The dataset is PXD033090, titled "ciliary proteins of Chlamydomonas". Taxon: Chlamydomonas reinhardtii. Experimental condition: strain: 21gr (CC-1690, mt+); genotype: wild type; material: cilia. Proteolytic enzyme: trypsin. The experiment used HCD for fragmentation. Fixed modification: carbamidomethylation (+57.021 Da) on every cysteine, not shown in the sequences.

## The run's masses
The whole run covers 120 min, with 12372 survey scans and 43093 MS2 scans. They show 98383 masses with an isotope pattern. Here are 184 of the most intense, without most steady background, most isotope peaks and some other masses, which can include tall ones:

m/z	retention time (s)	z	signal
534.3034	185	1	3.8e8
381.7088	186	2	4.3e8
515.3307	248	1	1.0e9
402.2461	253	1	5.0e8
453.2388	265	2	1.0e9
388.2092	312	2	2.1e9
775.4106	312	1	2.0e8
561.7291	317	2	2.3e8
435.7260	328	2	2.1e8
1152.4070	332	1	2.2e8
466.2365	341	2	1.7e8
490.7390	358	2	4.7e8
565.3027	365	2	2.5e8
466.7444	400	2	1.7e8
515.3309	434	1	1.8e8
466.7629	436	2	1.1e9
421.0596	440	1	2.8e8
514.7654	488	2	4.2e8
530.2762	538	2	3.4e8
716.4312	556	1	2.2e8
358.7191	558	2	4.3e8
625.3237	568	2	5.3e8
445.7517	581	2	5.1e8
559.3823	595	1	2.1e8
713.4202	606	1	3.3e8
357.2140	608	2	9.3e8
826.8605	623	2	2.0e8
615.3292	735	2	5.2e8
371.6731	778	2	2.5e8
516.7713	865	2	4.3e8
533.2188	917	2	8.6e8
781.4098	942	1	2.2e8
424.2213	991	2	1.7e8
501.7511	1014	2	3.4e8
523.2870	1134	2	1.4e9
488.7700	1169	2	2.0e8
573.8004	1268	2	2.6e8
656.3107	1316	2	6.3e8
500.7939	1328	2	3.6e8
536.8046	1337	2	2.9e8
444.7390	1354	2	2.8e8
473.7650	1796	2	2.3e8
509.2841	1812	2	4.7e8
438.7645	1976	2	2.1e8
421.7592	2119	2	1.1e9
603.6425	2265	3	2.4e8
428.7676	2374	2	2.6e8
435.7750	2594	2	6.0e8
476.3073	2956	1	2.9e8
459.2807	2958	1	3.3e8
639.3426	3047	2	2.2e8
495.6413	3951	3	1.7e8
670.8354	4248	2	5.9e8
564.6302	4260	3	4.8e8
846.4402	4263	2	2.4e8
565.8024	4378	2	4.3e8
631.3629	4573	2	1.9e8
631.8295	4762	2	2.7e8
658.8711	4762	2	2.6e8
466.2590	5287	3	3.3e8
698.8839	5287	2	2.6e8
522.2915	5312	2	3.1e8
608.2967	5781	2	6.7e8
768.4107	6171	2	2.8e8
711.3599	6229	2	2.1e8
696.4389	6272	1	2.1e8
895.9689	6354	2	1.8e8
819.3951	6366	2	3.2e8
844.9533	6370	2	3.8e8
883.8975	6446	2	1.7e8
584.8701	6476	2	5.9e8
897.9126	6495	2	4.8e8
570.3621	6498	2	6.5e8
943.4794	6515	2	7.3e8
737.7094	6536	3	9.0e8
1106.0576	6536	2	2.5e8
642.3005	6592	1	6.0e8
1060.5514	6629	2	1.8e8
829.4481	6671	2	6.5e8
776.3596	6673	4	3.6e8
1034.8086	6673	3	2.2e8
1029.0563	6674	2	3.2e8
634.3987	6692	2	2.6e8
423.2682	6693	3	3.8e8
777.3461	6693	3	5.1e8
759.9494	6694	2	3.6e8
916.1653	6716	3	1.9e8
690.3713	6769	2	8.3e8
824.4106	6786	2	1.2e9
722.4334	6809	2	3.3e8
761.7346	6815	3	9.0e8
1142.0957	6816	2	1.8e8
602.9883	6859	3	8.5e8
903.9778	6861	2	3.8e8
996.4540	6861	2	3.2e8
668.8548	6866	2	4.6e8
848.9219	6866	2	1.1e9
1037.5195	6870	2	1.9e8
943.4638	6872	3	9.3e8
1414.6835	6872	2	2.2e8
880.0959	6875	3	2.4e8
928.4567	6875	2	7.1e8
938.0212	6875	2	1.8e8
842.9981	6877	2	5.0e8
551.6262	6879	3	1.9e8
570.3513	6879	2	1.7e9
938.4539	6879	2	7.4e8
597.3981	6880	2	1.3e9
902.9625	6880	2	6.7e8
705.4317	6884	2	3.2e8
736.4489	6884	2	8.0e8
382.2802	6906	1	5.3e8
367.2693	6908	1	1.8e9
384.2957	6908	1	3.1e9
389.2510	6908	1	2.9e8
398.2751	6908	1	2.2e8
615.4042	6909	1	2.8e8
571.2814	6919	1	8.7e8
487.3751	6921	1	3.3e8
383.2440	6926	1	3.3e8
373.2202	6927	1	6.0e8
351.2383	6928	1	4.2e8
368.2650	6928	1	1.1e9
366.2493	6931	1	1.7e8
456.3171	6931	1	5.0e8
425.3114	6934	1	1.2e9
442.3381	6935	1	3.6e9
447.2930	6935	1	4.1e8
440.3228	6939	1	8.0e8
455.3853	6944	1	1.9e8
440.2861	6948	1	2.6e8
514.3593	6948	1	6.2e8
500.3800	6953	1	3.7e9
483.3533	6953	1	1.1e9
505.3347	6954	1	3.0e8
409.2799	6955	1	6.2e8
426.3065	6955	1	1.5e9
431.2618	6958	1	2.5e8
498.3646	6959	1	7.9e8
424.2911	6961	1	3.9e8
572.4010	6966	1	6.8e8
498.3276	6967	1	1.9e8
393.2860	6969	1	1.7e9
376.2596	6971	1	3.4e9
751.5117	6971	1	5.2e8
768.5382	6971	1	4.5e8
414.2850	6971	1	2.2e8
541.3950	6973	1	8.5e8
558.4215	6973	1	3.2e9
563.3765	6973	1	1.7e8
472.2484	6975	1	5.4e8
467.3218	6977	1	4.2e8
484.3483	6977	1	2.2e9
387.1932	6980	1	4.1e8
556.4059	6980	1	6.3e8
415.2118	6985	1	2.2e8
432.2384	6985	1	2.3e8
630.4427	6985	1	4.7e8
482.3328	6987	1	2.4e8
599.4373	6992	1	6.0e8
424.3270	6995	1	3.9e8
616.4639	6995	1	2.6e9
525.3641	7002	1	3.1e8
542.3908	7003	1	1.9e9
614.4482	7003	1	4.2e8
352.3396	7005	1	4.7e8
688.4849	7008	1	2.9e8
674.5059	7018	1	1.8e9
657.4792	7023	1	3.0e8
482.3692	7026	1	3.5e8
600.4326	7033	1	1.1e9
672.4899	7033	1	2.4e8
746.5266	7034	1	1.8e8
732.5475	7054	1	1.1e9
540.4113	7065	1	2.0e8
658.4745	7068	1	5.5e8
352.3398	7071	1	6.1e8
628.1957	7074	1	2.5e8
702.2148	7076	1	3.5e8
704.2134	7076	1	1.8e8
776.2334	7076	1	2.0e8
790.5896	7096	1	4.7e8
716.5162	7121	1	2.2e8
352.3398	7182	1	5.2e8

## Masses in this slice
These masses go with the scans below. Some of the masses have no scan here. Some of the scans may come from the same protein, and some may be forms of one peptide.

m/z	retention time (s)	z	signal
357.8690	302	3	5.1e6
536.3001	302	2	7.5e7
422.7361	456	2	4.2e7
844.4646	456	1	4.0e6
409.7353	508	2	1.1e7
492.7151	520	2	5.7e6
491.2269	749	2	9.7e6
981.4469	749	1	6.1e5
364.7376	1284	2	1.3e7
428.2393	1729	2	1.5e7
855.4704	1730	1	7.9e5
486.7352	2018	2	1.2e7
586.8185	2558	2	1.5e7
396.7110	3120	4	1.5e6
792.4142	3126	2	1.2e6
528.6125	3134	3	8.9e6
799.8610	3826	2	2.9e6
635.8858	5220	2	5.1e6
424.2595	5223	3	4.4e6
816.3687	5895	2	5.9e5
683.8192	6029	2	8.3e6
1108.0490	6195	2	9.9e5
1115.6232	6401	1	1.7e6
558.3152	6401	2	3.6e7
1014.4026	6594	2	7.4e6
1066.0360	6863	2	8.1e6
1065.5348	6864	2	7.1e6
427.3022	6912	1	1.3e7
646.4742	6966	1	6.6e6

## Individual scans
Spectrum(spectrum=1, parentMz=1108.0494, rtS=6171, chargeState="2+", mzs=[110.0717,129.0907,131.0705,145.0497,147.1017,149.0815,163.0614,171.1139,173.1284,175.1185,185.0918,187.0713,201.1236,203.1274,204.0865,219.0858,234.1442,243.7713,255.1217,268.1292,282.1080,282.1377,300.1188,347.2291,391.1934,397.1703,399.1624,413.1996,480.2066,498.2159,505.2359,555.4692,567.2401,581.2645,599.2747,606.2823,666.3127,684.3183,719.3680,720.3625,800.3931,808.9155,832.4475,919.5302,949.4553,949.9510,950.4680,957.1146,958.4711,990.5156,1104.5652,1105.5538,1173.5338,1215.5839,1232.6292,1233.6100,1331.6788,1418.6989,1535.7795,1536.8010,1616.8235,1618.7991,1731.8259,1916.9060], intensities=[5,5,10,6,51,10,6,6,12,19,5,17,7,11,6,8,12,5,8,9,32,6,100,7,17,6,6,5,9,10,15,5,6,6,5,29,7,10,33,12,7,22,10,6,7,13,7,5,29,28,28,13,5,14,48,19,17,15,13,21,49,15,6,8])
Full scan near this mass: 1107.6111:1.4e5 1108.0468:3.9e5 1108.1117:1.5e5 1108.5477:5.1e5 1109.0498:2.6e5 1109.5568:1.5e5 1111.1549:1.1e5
Identified fragments: internal GL = 171.1139, y1 = 175.1185, internal PS = 185.0918, b2 = 187.0713, internal PSD-H2O = 282.1080, internal PSD = 300.1188, y3 = 391.1934, internal PSDP = 397.1703, internal LPSD = 413.1996, internal PSDPT = 498.2159, y4 = 505.2359, b6-H2O = 581.2645, b6 = 599.2747, y5 = 606.2823, y6 = 719.3680, y15-NH3^2 = 800.3931, y15^2 = 808.9155, y7 = 832.4475, y18-H2O^2 = 949.4553, y18-NH3^2 = 949.9510, y18^2 = 958.4711, y9 = 990.5156, y10 = 1104.5652, y11-NH3 = 1215.5839, y11 = 1232.6292, y12 = 1331.6788, y15 = 1616.8235
Peptide candidates: {"EGLPSDPTSVQNGTILTNSER": "confident, 99%"}
Protein: Dynein alpha chain, flagellar outer arm (ODA11, Q39610)

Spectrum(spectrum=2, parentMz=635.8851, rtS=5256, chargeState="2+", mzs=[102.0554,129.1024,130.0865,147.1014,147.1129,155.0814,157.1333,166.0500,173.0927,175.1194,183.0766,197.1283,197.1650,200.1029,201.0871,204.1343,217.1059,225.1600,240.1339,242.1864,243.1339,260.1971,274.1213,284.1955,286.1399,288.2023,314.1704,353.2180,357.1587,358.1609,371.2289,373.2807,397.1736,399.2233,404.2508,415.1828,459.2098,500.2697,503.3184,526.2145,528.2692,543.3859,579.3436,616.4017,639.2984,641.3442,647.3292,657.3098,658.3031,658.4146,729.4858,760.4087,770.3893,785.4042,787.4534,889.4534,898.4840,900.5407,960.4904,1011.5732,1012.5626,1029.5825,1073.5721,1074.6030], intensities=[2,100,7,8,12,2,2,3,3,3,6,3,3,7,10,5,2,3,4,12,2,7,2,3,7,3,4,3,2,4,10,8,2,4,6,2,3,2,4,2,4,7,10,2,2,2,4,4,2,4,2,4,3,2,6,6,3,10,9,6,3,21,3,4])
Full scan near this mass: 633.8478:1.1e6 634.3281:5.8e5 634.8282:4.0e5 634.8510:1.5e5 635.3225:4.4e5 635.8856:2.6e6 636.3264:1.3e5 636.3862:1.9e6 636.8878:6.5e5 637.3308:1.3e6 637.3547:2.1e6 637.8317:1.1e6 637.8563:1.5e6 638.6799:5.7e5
Identified fragments: immonium E = 102.0554, y1-H2O = 129.1024, y1-NH3 = 130.0865, y1 = 147.1129, b2-NH3 = 225.1600, b2 = 242.1864, y2 = 260.1971, internal GLL = 284.1955, internal DGL = 286.1399, b3-H2O = 353.2180, internal LED = 358.1609, b3 = 371.2289, y3 = 373.2807, internal DGLL = 399.2233, internal LEDG = 415.1828, internal KELE = 500.2697, y5 = 543.3859, y10^2 = 579.3436, y6 = 658.4146, b7 = 785.4042, y7 = 787.4534, b8 = 898.4840, y8 = 900.5407, b9 = 1011.5732, y9-NH3 = 1012.5626, y9 = 1029.5825
Peptide candidates: {"LKELEDGLLLK": "confident, 99%"}
Protein: Dynein alpha chain, flagellar outer arm (ODA11, Q39610)

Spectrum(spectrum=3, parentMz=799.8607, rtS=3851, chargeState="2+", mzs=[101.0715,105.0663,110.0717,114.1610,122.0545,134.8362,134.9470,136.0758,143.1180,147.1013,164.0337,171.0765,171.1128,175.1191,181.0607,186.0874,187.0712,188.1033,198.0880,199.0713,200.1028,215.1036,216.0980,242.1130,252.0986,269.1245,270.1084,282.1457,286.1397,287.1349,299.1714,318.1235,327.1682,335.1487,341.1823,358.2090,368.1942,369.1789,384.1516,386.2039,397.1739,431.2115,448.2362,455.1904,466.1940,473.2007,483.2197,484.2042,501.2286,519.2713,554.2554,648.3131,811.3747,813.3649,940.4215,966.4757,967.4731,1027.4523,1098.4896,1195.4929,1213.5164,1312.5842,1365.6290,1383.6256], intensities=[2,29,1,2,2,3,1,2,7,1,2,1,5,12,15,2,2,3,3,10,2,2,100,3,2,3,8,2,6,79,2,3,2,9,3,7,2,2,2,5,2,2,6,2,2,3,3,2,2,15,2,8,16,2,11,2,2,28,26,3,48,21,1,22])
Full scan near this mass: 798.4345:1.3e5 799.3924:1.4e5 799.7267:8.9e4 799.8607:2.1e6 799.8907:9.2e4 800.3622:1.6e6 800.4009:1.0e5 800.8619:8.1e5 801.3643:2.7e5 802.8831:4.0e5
Identified fragments: immonium Q = 101.0715, immonium Y = 136.0758, internal AV-CO = 143.1180, internal AV = 171.1128, y1 = 175.1191, internal DA = 187.0712, a2 = 188.1033, b2-H2O = 198.0880, b2-NH3 = 199.0713, internal QA = 200.1028, internal VD = 215.1036, b2 = 216.0980, b3-H2O = 269.1245, b3-NH3 = 270.1084, internal AVD = 286.1397, b3 = 287.1349, internal QAV = 299.1714, y2-NH3 = 318.1235, y2 = 335.1487, a4 = 358.2090, b4-H2O = 368.1942, b4-NH3 = 369.1789, b4 = 386.2039, y3-NH3 = 431.2115, y3 = 448.2362, b5-H2O = 483.2197, b5-NH3 = 484.2042, b5 = 501.2286, y4 = 519.2713, b6-H2O = 554.2554, y5 = 648.3131, y6 = 811.3747, y7 = 940.4215, y8 = 1027.4523, y9 = 1098.4896, y10 = 1213.5164, y11 = 1312.5842, y12 = 1383.6256
Peptide candidates: {"SQAVDASEYEALCR": "confident, 99%"}
Protein: Dynein alpha chain, flagellar outer arm (ODA11, Q39610)

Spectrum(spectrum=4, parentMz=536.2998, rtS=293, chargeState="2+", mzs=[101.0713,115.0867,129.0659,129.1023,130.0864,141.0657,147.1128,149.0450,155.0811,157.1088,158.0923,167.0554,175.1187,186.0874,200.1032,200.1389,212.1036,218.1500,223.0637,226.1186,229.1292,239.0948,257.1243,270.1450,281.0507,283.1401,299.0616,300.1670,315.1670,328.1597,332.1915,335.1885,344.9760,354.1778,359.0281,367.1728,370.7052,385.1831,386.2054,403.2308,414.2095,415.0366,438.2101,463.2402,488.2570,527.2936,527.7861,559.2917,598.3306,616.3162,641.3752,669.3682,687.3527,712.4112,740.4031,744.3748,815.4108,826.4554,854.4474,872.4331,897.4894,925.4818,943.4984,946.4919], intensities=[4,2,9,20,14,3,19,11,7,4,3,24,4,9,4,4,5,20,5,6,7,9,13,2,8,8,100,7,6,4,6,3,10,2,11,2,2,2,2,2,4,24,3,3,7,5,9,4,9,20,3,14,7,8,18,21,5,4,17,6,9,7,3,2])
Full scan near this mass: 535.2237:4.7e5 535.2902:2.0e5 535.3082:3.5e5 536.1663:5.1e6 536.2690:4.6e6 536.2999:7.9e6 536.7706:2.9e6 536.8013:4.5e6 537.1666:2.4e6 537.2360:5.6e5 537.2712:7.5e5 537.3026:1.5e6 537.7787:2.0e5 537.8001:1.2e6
Identified fragments: immonium Q = 101.0713, y1-H2O = 129.1023, y1-NH3 = 130.0864, y1 = 147.1128, y2-H2O = 200.1389, y2 = 218.1500, internal AAN = 257.1243, y3-NH3 = 315.1670, internal AAAN = 328.1597, y3 = 332.1915, b6^2 = 335.1885, b7^2 = 370.7052, y4-NH3 = 386.2054, y4 = 403.2308, b3 = 414.2095, b4 = 527.2936, p-NH3^2 = 527.7861, b5 = 598.3306, a6 = 641.3752, b6 = 669.3682, a7 = 712.4112, b7 = 740.4031, a8 = 826.4554, b8 = 854.4474, a9 = 897.4894, b9 = 925.4818
Peptide candidates: {"RQELAAANAK": "confident, 99%"}
Protein: Dynein alpha chain, flagellar outer arm (ODA11, Q39610)

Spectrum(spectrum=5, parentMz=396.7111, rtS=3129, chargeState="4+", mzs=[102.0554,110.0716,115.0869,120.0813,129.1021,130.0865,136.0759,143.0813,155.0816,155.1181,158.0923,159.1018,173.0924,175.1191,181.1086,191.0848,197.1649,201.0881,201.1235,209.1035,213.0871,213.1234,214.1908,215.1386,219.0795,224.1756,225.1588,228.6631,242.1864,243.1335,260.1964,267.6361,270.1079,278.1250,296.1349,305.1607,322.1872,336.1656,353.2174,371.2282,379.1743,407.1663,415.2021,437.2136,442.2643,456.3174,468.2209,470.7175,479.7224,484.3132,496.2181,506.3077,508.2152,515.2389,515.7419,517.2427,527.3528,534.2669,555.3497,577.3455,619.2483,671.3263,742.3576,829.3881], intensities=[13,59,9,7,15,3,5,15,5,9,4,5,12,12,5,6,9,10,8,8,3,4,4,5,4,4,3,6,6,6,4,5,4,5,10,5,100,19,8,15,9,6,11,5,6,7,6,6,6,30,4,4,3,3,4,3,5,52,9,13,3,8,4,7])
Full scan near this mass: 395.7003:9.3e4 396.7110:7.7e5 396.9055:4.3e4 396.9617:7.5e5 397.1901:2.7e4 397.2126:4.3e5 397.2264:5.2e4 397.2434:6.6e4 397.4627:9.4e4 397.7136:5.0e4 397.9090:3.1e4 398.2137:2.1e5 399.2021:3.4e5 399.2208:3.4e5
Identified fragments: immonium E = 102.0554, immonium H = 110.0716, internal AA-CO = 115.0869, immonium F = 120.0813, internal AA = 143.0813, y1-NH3 = 158.0923, internal AE-CO = 173.0924, y1 = 175.1191, internal AH-CO = 181.1086, internal AE = 201.0881, internal AH = 209.1035, internal PD = 213.0871, a2 = 214.1908, internal LE-CO = 215.1386, b2-H2O = 224.1756, b2-NH3 = 225.1588, b2 = 242.1864, internal LE = 243.1335, y4^2 = 267.6361, internal SAH-H2O = 278.1250, internal SAH = 296.1349, y2-NH3 = 305.1607, y2 = 322.1872, y5^2 = 336.1656, b3-H2O = 353.2174, b3 = 371.2282, y7^2 = 415.2021, y3 = 437.2136, a4 = 456.3174, y8-H2O^2 = 470.7175, y8^2 = 479.7224, b4 = 484.3132, y9^2 = 515.2389, y9^2 M+1 = 515.7419, y4-NH3 = 517.2427, a5 = 527.3528, y4 = 534.2669, b5 = 555.3497, y5 = 671.3263, y6 = 742.3576, y7 = 829.3881
Peptide candidates: {"KLEIAAESAHPDFR": "confident, 99%"}
Protein: Dynein alpha chain, flagellar outer arm (ODA11, Q39610)

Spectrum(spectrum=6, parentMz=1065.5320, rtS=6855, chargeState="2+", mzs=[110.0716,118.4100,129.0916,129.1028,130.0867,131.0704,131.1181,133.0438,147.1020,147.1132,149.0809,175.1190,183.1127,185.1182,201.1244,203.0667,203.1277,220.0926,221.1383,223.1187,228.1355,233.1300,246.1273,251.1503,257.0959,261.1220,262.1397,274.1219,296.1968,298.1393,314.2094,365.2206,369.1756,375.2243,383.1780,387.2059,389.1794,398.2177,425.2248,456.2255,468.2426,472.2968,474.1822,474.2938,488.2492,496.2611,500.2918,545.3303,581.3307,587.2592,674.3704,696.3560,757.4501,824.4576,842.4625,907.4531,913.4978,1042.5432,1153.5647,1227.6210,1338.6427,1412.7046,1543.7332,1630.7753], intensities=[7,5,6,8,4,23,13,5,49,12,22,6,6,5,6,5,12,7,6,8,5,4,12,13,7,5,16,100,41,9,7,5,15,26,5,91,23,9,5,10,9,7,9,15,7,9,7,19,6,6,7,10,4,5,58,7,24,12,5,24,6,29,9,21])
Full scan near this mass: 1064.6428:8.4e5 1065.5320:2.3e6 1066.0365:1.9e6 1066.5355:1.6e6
Identified fragments: y1-H2O = 129.1028, y1-NH3 = 130.0867, immonium C(cam) = 133.0438, y1 = 147.1132, internal IS-H2O = 183.1127, internal IS = 201.1244, a2 = 246.1273, y2 = 262.1397, b2 = 274.1219, internal LIS-H2O = 296.1968, internal EAP = 298.1393, internal LIS = 314.2094, internal EAPA = 369.1756, y3 = 375.2243, b3 = 387.2059, internal PAEAV = 468.2426, a4 = 472.2968, y4 = 474.2938, b4 = 500.2918, y5 = 545.3303, internal PAEAVL = 581.3307, y6 = 674.3704, y8-H2O = 824.4576, y8 = 842.4625, y9 = 913.4978, y10 = 1042.5432, y11-NH3 = 1153.5647, y12 = 1227.6210, y13-NH3 = 1338.6427, y14 = 1412.7046, y15 = 1543.7332, y16 = 1630.7753
Peptide candidates: {"LCLISMGQGQEAPAEAVLDK": "confident, 99%"}
Protein: Dynein alpha chain, flagellar outer arm (ODA11, Q39610)

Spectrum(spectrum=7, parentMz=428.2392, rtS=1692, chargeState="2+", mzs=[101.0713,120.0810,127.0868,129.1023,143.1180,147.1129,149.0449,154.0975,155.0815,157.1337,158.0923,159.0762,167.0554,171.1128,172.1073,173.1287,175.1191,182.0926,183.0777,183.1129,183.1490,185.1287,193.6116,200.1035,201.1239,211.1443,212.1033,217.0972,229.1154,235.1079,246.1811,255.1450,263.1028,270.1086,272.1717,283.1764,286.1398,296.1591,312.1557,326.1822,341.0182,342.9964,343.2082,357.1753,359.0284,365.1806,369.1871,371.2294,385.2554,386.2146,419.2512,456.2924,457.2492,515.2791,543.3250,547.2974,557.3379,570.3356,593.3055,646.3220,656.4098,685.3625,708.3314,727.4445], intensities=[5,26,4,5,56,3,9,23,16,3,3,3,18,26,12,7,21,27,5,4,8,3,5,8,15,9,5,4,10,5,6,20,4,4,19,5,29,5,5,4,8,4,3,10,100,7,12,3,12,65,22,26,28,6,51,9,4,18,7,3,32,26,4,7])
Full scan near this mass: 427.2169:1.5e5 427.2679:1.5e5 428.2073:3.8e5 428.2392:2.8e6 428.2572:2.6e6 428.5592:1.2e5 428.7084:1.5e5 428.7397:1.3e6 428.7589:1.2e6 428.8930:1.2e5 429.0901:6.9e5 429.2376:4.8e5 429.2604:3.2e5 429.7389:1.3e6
Identified fragments: a2 = 143.1180, y1-NH3 = 158.0923, b2 = 171.1128, y1 = 175.1191, y4^2 = 193.6116, internal PGG = 212.1033, b3 = 286.1398, y4-NH3 = 369.1871, y4 = 386.2146, y5 = 457.2492, y6 = 570.3356, y7 = 685.3625
Peptide candidates: {"GLDLAPGGR": "confident, 99%"}
Protein: Dynein alpha chain, flagellar outer arm (ODA11, Q39610)
Probably co-isolated: QALSALPR (2+, m/z 428.26): b2 = 200.1035, y2 = 272.1717, y3 = 385.2554, y4 = 456.2924, y5 = 543.3250, y6 = 656.4098, y7 = 727.4445

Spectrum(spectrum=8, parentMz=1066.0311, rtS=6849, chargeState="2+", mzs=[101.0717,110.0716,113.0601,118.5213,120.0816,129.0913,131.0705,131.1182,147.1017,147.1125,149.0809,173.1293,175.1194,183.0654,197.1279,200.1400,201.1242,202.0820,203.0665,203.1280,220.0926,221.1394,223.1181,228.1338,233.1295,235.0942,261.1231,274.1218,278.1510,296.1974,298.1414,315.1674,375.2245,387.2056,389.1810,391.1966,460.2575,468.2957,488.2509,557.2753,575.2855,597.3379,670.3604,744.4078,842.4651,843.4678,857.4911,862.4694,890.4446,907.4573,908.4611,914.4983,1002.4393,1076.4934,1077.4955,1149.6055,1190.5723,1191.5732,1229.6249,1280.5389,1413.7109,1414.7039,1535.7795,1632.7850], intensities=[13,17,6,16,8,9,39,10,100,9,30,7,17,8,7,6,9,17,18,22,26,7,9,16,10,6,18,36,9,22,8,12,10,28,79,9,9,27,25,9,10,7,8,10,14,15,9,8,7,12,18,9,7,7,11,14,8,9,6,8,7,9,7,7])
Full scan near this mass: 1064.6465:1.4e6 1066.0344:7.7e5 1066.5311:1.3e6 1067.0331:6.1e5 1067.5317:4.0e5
Identified fragments: immonium Q = 101.0717, y1 = 147.1125, b2 = 274.1218, y3 = 375.2245, b3 = 387.2056, y8 = 842.4651, y8 M+1 = 843.4678
Peptide candidates: {"LCLISMGQGQEAPAEAVLDK via the M+1 peak": "possible, 40%", "LCLISMGQ[+0.9840]GQEAPAEAVLDK": "unlikely, 5%", "LCLISMGQGQ[+0.9840]EAPAEAVLDK": "unlikely, 5%", "anything else": "possible, 50%"}
Protein: Dynein alpha chain, flagellar outer arm (ODA11, Q39610), if the peptide is right

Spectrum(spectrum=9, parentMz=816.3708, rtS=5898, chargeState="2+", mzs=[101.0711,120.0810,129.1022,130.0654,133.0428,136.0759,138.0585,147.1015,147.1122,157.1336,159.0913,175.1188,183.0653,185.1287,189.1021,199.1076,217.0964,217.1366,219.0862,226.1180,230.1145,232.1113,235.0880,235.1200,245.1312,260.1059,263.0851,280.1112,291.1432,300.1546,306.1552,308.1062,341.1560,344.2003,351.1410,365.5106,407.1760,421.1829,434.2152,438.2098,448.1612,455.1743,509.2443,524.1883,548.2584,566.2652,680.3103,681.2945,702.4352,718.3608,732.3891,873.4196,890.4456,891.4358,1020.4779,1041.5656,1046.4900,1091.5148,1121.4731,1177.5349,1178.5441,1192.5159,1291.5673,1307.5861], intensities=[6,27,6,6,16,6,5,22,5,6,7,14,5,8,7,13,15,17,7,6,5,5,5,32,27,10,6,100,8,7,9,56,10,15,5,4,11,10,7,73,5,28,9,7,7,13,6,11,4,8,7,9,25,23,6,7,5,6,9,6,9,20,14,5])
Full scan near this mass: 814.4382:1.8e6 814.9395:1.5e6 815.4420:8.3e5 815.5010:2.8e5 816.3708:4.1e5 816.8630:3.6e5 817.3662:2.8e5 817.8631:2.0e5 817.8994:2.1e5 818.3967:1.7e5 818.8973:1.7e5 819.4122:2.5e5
Identified fragments: immonium F = 120.0810, a1 = 133.0428, internal GAP = 226.1180, internal PH = 235.1200, a2 = 280.1112, internal APH = 306.1552, b2 = 308.1062, y3 = 341.1560, y4-NH3 = 421.1829, y4 = 438.2098, b3 = 455.1743, y5 = 509.2443, b4-H2O = 524.1883, y6 = 566.2652, y7 = 680.3103, y9-NH3 = 873.4196, y9 = 890.4456, b12 = 1291.5673, y13-NH3 = 1307.5861
Peptide candidates: {"CFFSAEPINGAPHAN": "confident, 99%"}
Protein: Dynein alpha chain, flagellar outer arm (ODA11, Q39610)

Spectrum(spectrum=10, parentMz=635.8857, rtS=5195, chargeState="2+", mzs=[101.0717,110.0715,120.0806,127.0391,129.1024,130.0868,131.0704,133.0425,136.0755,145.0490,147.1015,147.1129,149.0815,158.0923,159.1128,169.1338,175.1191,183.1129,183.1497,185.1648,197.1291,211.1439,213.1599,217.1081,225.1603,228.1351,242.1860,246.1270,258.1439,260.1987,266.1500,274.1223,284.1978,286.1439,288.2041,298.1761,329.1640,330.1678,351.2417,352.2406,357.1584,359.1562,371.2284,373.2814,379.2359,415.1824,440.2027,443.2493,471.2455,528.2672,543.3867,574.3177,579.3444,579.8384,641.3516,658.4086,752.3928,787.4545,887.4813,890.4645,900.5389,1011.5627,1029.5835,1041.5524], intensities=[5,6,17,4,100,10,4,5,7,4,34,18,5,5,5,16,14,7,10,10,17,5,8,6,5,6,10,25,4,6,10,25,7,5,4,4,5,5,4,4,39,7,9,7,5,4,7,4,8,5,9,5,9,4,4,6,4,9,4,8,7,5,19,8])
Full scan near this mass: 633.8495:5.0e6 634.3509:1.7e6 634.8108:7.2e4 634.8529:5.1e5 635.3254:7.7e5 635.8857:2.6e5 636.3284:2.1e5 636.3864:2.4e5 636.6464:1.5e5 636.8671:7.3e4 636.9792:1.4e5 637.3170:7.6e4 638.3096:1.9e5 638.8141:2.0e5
The same precursor as scan 2. The peaks in common include that scan's y2, y3, y5, y6, y7, y8, y9 and y10^2.
Identified fragments: y1-H2O = 129.1024, y1-NH3 = 130.0868, y1 = 147.1129, b2-NH3 = 225.1603, b2 = 242.1860, y2 = 260.1987, internal GLL = 284.1978, b5-H2O^2 = 298.1761, b3 = 371.2284, y3 = 373.2814, internal LEDG = 415.1824, y5 = 543.3867, y10^2 = 579.3444, y6 = 658.4086, y7 = 787.4545, y8 = 900.5389, b9 = 1011.5627, y9 = 1029.5835
Peptide candidates: {"LKELEDGLLLK": "confident, 99%"}
Protein: Dynein alpha chain, flagellar outer arm (ODA11, Q39610)

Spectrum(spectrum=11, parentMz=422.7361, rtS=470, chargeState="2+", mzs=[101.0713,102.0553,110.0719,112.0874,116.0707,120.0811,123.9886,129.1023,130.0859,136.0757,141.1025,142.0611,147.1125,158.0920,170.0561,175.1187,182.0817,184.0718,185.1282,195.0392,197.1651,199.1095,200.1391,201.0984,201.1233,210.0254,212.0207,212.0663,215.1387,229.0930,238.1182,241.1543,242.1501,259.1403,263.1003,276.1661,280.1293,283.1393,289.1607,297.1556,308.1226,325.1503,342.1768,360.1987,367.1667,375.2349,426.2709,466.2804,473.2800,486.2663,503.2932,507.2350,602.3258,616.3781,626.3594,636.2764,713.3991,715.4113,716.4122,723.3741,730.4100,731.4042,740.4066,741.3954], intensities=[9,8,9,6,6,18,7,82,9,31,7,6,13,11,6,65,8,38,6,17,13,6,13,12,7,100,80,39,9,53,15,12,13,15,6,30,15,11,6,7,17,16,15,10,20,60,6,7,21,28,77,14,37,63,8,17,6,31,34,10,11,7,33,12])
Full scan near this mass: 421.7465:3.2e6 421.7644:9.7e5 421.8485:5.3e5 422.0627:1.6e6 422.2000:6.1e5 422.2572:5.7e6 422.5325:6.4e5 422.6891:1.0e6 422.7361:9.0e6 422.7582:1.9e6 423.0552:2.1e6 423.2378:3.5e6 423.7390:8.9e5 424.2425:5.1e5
Identified fragments: immonium Q = 101.0713, immonium R-NH3 = 112.0874, y1-NH3 = 158.0920, y1 = 175.1187, a2 = 201.0984, b2-NH3 = 212.0663, b2 = 229.0930, y2-NH3 = 259.1403, y2 = 276.1661, b3-NH3 = 325.1503, b3 = 342.1768, y3 = 375.2349, y4-NH3 = 486.2663, y4 = 503.2932, y5 = 616.3781, y6-NH3 = 713.3991
Peptide candidates: {"NNLQVTR": "confident, 99%"}
Protein: Dynein alpha chain, flagellar outer arm (ODA11, Q39610)

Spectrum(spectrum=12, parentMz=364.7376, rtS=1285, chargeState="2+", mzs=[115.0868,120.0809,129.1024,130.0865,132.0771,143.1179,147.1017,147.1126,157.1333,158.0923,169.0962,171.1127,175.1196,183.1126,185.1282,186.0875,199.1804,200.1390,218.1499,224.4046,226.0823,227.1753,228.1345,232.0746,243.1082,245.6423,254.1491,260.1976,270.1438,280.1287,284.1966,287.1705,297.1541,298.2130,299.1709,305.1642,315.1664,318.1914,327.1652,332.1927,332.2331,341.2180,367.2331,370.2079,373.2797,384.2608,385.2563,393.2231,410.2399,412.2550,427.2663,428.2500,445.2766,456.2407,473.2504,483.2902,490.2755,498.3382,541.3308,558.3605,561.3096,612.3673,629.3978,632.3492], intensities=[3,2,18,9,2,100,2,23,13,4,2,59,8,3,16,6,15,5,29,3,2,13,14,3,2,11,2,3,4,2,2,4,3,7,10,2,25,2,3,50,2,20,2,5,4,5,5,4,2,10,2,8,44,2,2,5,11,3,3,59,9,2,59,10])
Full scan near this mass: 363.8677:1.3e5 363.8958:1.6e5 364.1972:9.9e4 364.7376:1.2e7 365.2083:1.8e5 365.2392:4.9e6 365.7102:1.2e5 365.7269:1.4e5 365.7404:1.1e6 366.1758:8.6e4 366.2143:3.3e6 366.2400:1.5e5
Identified fragments: y1-H2O = 129.1024, y1-NH3 = 130.0865, a2 = 143.1179, y1 = 147.1126, internal AL-CO = 157.1333, internal NA-CO = 158.0923, b2 = 171.1127, internal AL = 185.1282, internal NA = 186.0875, internal LL-CO = 199.1804, y2-H2O = 200.1390, y2 = 218.1499, internal LL = 227.1753, internal LN = 228.1345, b3 = 284.1966, internal ALL = 298.2130, internal LNA = 299.1709, y3-NH3 = 315.1664, y3 = 332.1927, internal LLN = 341.2180, internal ALLN = 412.2550, y4-H2O = 427.2663, y4-NH3 = 428.2500, y4 = 445.2766, y5-NH3 = 541.3308, y5 = 558.3605, y6-NH3 = 612.3673, y6 = 629.3978
Peptide candidates: {"VALLNAK": "probable, 95%"}
Protein: Dynein alpha chain, flagellar outer arm (ODA11, Q39610)

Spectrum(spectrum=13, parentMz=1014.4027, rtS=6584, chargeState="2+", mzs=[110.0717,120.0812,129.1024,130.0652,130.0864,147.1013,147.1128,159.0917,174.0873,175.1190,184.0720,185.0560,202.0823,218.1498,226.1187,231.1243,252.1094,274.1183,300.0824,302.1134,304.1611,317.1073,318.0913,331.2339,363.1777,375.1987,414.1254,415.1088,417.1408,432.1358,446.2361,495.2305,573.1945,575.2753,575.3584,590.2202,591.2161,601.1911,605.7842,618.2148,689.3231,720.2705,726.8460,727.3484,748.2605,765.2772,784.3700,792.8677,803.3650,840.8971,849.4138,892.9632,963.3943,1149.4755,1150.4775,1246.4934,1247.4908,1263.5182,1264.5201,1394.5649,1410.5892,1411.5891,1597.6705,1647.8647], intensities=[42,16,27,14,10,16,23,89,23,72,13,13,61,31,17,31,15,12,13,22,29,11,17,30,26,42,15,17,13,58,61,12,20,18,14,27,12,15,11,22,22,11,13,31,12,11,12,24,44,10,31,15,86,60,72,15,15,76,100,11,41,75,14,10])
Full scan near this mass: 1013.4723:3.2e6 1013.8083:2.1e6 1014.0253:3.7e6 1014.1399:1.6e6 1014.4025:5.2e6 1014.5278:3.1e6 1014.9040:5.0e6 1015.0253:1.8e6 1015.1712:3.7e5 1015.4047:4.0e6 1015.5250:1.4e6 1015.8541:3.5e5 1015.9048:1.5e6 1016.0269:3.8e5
Identified fragments: immonium F = 120.0812, immonium W = 159.0917, a2 = 174.0873, y1 = 175.1190, b2-H2O = 184.0720, b2-NH3 = 185.0560, b2 = 202.0823, internal DW-CO = 274.1183, b3-NH3 = 300.0824, internal DW = 302.1134, y2 = 304.1611, b3 = 317.1073, internal SDD = 318.0913, y3 = 375.1987, b4-H2O = 414.1254, b4-NH3 = 415.1088, internal DDW = 417.1408, b4 = 432.1358, y4 = 446.2361, y5 = 575.2753, a5 = 590.2202, b5-NH3 = 601.1911, b5 = 618.2148, y6 = 689.3231, b6-NH3 = 748.2605, b6 = 765.2772, y7 = 803.3650, y8 = 963.3943, y9 = 1149.4755, y9 M+1 = 1150.4775, y10-NH3 = 1246.4934, y10-NH3 M+1 = 1247.4908, y10 = 1263.5182, y10 M+1 = 1264.5201, y11 = 1410.5892
Peptide candidates: {"NSDDWFNWCNNEAAER": "confident, 99%"}
Protein: Dynein alpha chain, flagellar outer arm (ODA11, Q39610)

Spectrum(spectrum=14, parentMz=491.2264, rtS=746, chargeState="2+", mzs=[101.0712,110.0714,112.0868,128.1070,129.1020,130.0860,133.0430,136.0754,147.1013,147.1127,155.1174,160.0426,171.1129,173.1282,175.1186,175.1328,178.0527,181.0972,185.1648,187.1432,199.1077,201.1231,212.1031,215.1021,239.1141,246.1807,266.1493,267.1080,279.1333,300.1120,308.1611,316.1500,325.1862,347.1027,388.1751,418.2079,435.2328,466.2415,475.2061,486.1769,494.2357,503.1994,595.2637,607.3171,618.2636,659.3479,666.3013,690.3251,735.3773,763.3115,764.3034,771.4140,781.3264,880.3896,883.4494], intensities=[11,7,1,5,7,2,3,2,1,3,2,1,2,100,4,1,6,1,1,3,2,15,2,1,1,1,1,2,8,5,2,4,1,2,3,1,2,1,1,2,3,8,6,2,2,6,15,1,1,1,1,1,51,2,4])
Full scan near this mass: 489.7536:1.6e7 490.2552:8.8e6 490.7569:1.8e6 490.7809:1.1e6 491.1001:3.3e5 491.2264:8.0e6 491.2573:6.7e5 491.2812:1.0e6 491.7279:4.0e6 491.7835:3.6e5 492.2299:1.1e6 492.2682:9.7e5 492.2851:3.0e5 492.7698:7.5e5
Identified fragments: immonium R-NH3 = 112.0868, immonium C(cam) = 133.0430, immonium Y = 136.0754, a2 = 173.1282, b2 = 201.1231, internal VD = 215.1021, y2 = 279.1333, b3 = 316.1500, internal DAC = 347.1027, internal ACR = 388.1751, y3-NH3 = 418.2079, y3 = 435.2328, internal DACR = 503.1994, y4 = 595.2637, y5 = 666.3013, y6-H2O = 763.3115, y6-NH3 = 764.3034, y6 = 781.3264, y7 = 880.3896
Peptide candidates: {"TVDACRPY": "confident, 99%"}
Protein: Dynein alpha chain, flagellar outer arm (ODA11, Q39610)

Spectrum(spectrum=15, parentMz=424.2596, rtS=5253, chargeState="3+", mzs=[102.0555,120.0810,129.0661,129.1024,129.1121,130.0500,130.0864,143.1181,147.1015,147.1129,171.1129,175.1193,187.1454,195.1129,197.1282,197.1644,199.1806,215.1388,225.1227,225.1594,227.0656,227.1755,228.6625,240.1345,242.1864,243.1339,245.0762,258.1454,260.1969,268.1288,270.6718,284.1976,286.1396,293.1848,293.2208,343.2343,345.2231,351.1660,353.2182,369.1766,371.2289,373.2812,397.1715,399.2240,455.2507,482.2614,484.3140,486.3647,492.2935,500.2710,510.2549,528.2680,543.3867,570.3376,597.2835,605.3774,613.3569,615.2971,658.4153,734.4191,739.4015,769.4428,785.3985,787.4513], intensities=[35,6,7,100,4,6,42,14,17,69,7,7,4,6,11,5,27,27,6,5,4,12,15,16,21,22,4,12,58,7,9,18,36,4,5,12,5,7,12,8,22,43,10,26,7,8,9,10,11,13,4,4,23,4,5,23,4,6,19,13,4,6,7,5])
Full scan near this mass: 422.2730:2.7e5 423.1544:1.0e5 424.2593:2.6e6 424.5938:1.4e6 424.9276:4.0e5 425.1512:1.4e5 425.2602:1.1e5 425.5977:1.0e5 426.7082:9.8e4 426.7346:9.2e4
The same neutral mass as scan 10, at another charge. Recurring here: that scan's b2, b3, y1, y2, y3, y5, y6 and y7.
Identified fragments: immonium E = 102.0555, y1-H2O = 129.1024, y1-NH3 = 130.0864, y1 = 147.1129, y3^2 = 187.1454, b2-NH3 = 225.1594, b2 = 242.1864, y2 = 260.1969, internal GLL = 284.1976, internal DGL = 286.1396, a3 = 343.2343, b3-H2O = 353.2182, b3 = 371.2289, y3 = 373.2812, internal DGLL = 399.2240, b4 = 484.3140, y4 = 486.3647, internal KELE = 500.2710, y5 = 543.3867, y10-H2O^2 = 570.3376, b5 = 613.3569, y6 = 658.4153, y7-H2O = 769.4428, b7 = 785.3985, y7 = 787.4513
Peptide candidates: {"LKELEDGLLLK": "confident, 99%"}
Protein: Dynein alpha chain, flagellar outer arm (ODA11, Q39610)

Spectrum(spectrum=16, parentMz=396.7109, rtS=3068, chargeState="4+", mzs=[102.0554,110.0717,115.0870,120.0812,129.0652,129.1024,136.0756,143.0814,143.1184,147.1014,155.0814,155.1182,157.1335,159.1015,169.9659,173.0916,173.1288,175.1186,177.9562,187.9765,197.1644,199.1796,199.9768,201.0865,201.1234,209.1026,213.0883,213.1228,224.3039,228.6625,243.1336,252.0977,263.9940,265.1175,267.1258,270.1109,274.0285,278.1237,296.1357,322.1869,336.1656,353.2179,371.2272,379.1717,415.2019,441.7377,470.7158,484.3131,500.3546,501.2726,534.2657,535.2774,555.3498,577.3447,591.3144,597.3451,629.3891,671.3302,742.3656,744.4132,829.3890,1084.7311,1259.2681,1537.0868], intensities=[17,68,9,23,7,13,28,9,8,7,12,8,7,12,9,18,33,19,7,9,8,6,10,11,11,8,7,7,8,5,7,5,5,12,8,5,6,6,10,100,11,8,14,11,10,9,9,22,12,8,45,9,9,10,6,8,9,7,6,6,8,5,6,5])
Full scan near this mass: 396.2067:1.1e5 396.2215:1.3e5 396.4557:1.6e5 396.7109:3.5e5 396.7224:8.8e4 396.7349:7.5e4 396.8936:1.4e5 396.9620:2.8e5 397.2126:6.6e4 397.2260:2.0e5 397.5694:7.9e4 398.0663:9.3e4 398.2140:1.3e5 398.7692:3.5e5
Same precursor as scan 5. Recurring here: scan 5's y1, y2, y4, y5, y5^2, y6, y7 and y7^2.
Identified fragments: immonium E = 102.0554, immonium H = 110.0717, internal AA-CO = 115.0870, immonium F = 120.0812, internal AA = 143.0814, internal AE-CO = 173.0916, y1 = 175.1186, internal AE = 201.0865, internal AH = 209.1026, internal PD = 213.0883, internal LE = 243.1336, internal SAH-H2O = 278.1237, internal SAH = 296.1357, y2 = 322.1869, y5^2 = 336.1656, b3-H2O = 353.2179, b3 = 371.2272, y7^2 = 415.2019, y8-H2O^2 = 470.7158, b4 = 484.3131, y4 = 534.2657, b5 = 555.3498, y5 = 671.3302, y6 = 742.3656, y7 = 829.3890
Peptide candidates: {"KLEIAAESAHPDFR": "confident, 99%"}
Protein: Dynein alpha chain, flagellar outer arm (ODA11, Q39610)

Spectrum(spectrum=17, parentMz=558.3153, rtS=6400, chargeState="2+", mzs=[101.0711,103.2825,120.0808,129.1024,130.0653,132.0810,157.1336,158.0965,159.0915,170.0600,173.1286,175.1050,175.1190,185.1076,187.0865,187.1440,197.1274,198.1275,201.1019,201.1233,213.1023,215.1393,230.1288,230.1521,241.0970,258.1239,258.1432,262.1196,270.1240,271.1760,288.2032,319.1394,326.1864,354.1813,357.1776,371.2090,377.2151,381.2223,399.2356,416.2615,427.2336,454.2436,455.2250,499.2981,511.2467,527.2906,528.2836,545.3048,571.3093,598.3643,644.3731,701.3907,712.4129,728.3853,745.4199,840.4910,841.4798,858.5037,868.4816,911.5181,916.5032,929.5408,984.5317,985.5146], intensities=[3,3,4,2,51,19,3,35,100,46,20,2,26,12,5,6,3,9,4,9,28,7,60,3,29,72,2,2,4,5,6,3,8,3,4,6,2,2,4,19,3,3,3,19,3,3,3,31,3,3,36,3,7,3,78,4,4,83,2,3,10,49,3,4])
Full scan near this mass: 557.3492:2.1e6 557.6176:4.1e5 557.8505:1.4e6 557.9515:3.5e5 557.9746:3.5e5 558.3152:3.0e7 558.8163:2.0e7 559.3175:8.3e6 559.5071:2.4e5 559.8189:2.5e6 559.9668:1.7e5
Identified fragments: immonium Q = 101.0711, immonium W = 159.0915, y1 = 175.1190, internal LT-CO = 187.1440, internal LT-H2O = 197.1274, internal LT = 215.1393, a2 = 230.1288, b2 = 258.1239, y2-NH3 = 271.1760, y2 = 288.2032, internal VEQ = 357.1776, b3 = 371.2090, y3-NH3 = 399.2356, y3 = 416.2615, b4-H2O = 454.2436, y4-H2O = 527.2906, y4 = 545.3048, y5 = 644.3731, y6 = 745.4199, y7-H2O = 840.4910, y7-NH3 = 841.4798, y7 = 858.5037, y8 = 929.5408
Peptide candidates: {"WALTVEQLR": "confident, 99%"}
Protein: Dynein alpha chain, flagellar outer arm (ODA11, Q39610)
Probably co-isolated: SLGFNVPLGGR (2+, m/z 558.81): b2 = 201.1233, b3 = 258.1432, y5 = 499.2981, y6 = 598.3643, y7 = 712.4129, y9 = 916.5032

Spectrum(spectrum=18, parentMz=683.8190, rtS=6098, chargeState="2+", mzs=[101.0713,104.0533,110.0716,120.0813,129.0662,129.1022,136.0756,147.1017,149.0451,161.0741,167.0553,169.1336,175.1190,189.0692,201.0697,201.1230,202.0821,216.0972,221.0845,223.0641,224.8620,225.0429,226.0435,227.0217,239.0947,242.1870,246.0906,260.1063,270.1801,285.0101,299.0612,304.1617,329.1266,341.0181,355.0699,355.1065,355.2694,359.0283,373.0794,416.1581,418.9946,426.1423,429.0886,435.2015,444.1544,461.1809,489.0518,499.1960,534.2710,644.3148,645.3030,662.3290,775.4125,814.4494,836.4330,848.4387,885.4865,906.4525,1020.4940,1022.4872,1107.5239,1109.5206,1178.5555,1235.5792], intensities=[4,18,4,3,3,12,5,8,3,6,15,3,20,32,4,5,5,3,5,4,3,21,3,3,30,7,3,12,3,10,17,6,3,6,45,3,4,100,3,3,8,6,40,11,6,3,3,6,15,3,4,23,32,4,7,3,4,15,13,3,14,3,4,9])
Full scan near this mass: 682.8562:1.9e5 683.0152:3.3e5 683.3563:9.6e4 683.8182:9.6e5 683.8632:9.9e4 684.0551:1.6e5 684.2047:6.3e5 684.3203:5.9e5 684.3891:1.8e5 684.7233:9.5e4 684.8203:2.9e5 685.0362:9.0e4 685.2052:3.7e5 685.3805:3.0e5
Identified fragments: immonium Q = 101.0713, immonium M = 104.0533, a2 = 161.0741, y1 = 175.1190, b2 = 189.0692, internal GAS = 216.0972, b3 = 260.1063, y2 = 304.1617, b4-H2O = 329.1266, y3 = 435.2015, b5-NH3 = 444.1544, b5 = 461.1809, y4 = 534.2710, y5-H2O = 644.3148, y5-NH3 = 645.3030, y5 = 662.3290, y6 = 775.4125, y7 = 906.4525, y8 = 1020.4940, y9 = 1107.5239, y10 = 1178.5555, y11 = 1235.5792
Peptide candidates: {"MGASNMLQVMER": "confident, 99%"}
Protein: Dynein alpha chain, flagellar outer arm (ODA11, Q39610)

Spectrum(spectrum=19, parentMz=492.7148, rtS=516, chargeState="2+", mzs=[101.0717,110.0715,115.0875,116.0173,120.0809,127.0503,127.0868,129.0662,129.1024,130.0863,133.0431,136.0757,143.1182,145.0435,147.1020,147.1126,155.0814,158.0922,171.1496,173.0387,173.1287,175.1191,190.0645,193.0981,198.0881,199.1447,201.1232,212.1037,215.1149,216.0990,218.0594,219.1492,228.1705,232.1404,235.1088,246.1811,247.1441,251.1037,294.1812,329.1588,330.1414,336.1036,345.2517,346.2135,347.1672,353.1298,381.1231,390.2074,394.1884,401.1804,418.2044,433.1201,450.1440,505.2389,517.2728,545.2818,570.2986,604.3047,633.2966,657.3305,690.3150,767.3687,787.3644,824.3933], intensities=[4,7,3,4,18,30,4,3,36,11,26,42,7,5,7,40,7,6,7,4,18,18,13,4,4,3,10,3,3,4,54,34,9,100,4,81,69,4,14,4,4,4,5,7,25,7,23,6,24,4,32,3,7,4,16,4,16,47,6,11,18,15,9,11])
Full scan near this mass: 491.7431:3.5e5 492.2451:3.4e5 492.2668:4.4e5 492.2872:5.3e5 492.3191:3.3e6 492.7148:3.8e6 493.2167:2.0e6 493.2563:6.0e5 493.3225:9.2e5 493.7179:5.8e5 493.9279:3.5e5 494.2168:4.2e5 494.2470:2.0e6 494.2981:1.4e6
Identified fragments: a1 = 133.0431, immonium Y = 136.0757, y1-NH3 = 158.0922, y1 = 175.1191, a2 = 190.0645, y2-NH3 = 215.1149, b2 = 218.0594, y2 = 232.1404, internal YS = 251.1037, y3-H2O = 329.1588, y3-NH3 = 330.1414, y3 = 347.1672, a3 = 353.1298, b3 = 381.1231, y4-NH3 = 401.1804, y4 = 418.2044, b4-H2O = 450.1440, y5 = 517.2728, y6 = 604.3047, y7 = 767.3687, y8 = 824.3933
Peptide candidates: {"CGYSVAN[+0.9840]GR": "confident, 99%"}
Protein: Dynein alpha chain, flagellar outer arm (ODA11, Q39610)

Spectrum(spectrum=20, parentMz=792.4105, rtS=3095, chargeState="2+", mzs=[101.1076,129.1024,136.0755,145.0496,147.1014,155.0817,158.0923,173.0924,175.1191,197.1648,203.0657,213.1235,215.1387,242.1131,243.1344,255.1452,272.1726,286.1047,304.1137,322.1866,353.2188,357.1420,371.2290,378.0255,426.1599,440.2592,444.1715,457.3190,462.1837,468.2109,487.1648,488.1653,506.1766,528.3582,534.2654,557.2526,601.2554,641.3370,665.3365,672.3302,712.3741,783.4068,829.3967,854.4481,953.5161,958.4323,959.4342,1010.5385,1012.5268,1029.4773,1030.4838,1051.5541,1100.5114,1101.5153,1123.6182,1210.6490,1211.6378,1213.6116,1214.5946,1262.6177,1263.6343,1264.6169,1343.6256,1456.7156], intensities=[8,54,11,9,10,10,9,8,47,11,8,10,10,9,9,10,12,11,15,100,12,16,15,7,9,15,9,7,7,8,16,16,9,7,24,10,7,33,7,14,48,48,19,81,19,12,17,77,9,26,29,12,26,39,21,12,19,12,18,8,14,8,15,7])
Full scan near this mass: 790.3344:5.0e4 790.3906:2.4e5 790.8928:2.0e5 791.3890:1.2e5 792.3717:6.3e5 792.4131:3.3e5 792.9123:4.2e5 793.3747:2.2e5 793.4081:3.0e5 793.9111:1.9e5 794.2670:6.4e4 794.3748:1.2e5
The same neutral mass as scan 16, at another charge and at about the same time. Recurring here: scan 16's b3, y1, y2, y4 and y7.
Identified fragments: a1 = 101.1076, y1-NH3 = 158.0923, y1 = 175.1191, y2 = 322.1866, b3-H2O = 353.2188, b3 = 371.2290, y4 = 534.2654, p-H2O^2 = 783.4068, y7 = 829.3967, y8 = 958.4323, y9 = 1029.4773, y9 M+1 = 1030.4838, y10 = 1100.5114, y11 = 1213.6116, b12 = 1262.6177
Peptide candidates: {"KLEIAAESAHPDFR": "confident, 99%"}
Protein: Dynein alpha chain, flagellar outer arm (ODA11, Q39610)
Probably co-isolated: SDTASLGVAAAGGSPAPR (2+, m/z 792.91): b2 = 203.0657, y2 = 272.1726, b3 = 304.1137, y4 = 440.2592, b5 = 462.1837, y7 = 641.3370, y8 = 712.3741, y10 = 854.4481, y11 = 953.5161, y12 = 1010.5385, y13 = 1123.6182, y14 = 1210.6490

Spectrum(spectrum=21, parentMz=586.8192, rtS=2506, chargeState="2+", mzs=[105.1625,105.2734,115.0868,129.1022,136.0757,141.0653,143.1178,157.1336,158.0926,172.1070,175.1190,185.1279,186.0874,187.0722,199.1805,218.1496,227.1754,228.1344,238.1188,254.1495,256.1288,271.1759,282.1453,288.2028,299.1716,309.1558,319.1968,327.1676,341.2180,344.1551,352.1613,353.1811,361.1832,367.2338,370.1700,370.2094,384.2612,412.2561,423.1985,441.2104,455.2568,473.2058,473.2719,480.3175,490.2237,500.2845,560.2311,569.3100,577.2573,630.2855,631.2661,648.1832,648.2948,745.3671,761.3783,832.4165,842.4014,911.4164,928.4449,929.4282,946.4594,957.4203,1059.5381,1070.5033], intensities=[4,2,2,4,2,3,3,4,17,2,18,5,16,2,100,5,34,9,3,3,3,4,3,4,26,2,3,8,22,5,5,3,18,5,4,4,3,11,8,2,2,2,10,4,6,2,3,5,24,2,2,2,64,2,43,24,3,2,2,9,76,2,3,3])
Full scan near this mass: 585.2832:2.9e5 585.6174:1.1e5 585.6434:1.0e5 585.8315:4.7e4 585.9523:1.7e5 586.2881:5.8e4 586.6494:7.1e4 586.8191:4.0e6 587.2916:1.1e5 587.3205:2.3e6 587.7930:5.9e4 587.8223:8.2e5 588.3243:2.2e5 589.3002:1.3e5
Identified fragments: internal AL-CO = 157.1336, y1-NH3 = 158.0926, y1 = 175.1190, internal AL = 185.1279, internal NA = 186.0874, internal EG = 187.0722, a2 = 199.1805, b2 = 227.1754, internal IN = 228.1344, internal INA = 299.1716, b3 = 341.2180, y3-NH3 = 344.1551, y3 = 361.1832, internal NALA = 370.2094, a4 = 384.2612, b4 = 412.2561, y4 = 490.2237, y5-NH3 = 560.2311, y5 = 577.2573, y6-H2O = 630.2855, y6-NH3 = 631.2661, y6 = 648.2948, y7 = 761.3783, y8 = 832.4165, y9-H2O = 928.4449, y9-NH3 = 929.4282, y9 = 946.4594, y10 = 1059.5381
Peptide candidates: {"LINALASEGER": "confident, 99%"}
Protein: Dynein alpha chain, flagellar outer arm (ODA11, Q39610)

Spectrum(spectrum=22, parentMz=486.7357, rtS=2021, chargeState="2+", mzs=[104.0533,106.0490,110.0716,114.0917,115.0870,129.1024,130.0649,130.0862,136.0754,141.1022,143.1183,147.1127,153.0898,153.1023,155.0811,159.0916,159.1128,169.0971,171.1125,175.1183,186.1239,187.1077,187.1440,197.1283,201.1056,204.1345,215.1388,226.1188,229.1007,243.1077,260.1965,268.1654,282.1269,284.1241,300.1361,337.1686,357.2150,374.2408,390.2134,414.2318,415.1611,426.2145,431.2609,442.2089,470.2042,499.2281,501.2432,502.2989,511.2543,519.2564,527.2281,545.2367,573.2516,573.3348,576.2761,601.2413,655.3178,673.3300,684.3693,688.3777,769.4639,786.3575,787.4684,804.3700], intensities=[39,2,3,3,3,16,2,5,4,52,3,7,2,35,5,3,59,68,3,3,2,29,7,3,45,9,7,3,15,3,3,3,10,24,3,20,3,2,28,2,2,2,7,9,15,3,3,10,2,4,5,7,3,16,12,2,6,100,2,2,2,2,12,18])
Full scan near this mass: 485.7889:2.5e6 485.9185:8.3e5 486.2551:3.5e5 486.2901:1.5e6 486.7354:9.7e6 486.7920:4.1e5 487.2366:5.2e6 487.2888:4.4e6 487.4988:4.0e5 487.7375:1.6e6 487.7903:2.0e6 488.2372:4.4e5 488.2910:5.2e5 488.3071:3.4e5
Identified fragments: immonium M = 104.0533, y1-H2O = 129.1024, y1-NH3 = 130.0862, a2 = 141.1022, y1 = 147.1127, internal PG = 155.0811, immonium W = 159.0916, b2 = 169.0971, y2-H2O = 186.1239, y2-NH3 = 187.1077, internal PM-CO = 201.1056, y2 = 204.1345, internal PM = 229.1007, b3-H2O = 282.1269, internal PGE = 284.1241, b3 = 300.1361, y6^2 = 337.1686, y3 = 390.2134, internal MPGE = 415.1611, y8-H2O^2 = 442.2089, internal PGEW = 470.2042, y4-H2O = 501.2432, y4 = 519.2564, internal PGEWG = 527.2281, y5 = 576.2761, y6-H2O = 655.3178, y6 = 673.3300, y7-H2O = 786.3575, y7 = 804.3700
Peptide candidates: {"APMPGEWGK": "confident, 99%"}
Protein: Dynein alpha chain, flagellar outer arm (ODA11, Q39610)

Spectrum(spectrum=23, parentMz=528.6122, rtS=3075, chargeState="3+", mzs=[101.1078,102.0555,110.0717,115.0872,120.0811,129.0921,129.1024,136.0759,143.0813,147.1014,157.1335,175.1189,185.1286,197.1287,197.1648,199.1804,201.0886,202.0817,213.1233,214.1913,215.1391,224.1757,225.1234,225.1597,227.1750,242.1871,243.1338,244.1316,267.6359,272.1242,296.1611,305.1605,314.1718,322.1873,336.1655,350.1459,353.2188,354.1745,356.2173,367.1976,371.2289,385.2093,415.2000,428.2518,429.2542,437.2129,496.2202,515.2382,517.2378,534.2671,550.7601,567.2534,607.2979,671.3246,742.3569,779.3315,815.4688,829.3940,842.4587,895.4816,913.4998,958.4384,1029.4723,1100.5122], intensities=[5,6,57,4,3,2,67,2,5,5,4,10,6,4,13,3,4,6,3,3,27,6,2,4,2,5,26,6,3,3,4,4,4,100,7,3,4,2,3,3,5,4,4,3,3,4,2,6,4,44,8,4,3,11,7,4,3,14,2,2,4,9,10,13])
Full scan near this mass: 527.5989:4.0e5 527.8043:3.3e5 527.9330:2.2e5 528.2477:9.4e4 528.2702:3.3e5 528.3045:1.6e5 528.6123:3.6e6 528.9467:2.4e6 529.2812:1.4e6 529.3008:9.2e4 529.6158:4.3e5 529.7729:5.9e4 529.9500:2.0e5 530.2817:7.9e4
Same neutral mass as scan 16, at another charge and at about the same time. Recurring here: scan 16's y1, y2, y4, y5, y5^2, y6, y7 and y7^2.
Identified fragments: a1 = 101.1078, immonium E = 102.0555, immonium H = 110.0717, internal AA-CO = 115.0872, immonium F = 120.0811, internal AA = 143.0813, internal IA-CO = 157.1335, y1 = 175.1189, internal IA = 185.1286, internal AE = 201.0886, a2 = 214.1913, internal LE-CO = 215.1391, b2-H2O = 224.1757, internal LE-H2O = 225.1234, b2-NH3 = 225.1597, b2 = 242.1871, internal LE = 243.1338, y4^2 = 267.6359, internal AAE = 272.1242, internal EIA-H2O = 296.1611, y2-NH3 = 305.1605, internal EIA = 314.1718, y2 = 322.1873, y5^2 = 336.1655, internal HPD = 350.1459, b3-H2O = 353.2188, internal LEI = 356.2173, b3 = 371.2289, internal EIAA = 385.2093, y7^2 = 415.2000, y3 = 437.2129, y9^2 = 515.2382, y4-NH3 = 517.2378, y4 = 534.2671, y10^2 = 550.7601, y11^2 = 607.2979, y5 = 671.3246, y6 = 742.3569, y7 = 829.3940, b8 = 842.4587, b9-H2O = 895.4816, b9 = 913.4998, y8 = 958.4384, y9 = 1029.4723, y10 = 1100.5122
Peptide candidates: {"KLEIAAESAHPDFR": "confident, 99%"}
Protein: Dynein alpha chain, flagellar outer arm (ODA11, Q39610)

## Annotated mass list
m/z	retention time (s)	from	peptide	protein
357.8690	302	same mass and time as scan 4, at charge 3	RQELAAANAK	ODA11
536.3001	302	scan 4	RQELAAANAK	ODA11
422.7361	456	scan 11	NNLQVTR	ODA11
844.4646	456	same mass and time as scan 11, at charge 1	NNLQVTR	ODA11
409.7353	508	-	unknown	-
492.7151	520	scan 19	CGYSVAN[+0.9840]GR	ODA11
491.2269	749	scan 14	TVDACRPY	ODA11
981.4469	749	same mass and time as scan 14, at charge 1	TVDACRPY	ODA11
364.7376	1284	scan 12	VALLNAK	ODA11
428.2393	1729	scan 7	GLDLAPGGR	ODA11
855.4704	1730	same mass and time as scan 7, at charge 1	GLDLAPGGR	ODA11
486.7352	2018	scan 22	APMPGEWGK	ODA11
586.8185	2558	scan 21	LINALASEGER	ODA11
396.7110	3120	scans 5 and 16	KLEIAAESAHPDFR	ODA11
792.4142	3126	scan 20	KLEIAAESAHPDFR	ODA11
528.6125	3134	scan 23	KLEIAAESAHPDFR	ODA11
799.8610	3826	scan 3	SQAVDASEYEALCR	ODA11
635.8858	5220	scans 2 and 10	LKELEDGLLLK	ODA11
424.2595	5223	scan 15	LKELEDGLLLK	ODA11
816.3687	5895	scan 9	CFFSAEPINGAPHAN	ODA11
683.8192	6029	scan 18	MGASNMLQVMER	ODA11
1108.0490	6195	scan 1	EGLPSDPTSVQNGTILTNSER	ODA11
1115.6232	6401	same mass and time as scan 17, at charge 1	WALTVEQLR	ODA11
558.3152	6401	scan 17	WALTVEQLR	ODA11
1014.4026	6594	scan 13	NSDDWFNWCNNEAAER	ODA11
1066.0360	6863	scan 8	LCLISMGQGQEAPAEAVLDK via the M+1 peak (only a guess)	ODA11, if the peptide is right
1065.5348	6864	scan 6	LCLISMGQGQEAPAEAVLDK	ODA11
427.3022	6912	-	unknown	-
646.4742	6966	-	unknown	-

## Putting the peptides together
- Scans 1, 2, 3, 4, 5, 6, 7, 9, 10, 11, 12, 13, 14, 15, 16, 17, 18, 19, 20, 21, 22 and 23: 17 peptides of Dynein alpha chain, flagellar outer arm (ODA11, Q39610). These scans cover residues 3130-3137, 3179-3188, 3203-3209, 3244-3263, 3332-3352, 3374-3392, 3510-3520, 3607-3615, 3739-3752, 3797-3821, 3897-3925 and 3951-3979 of its 4499 residues. Scan 8 may belong here too.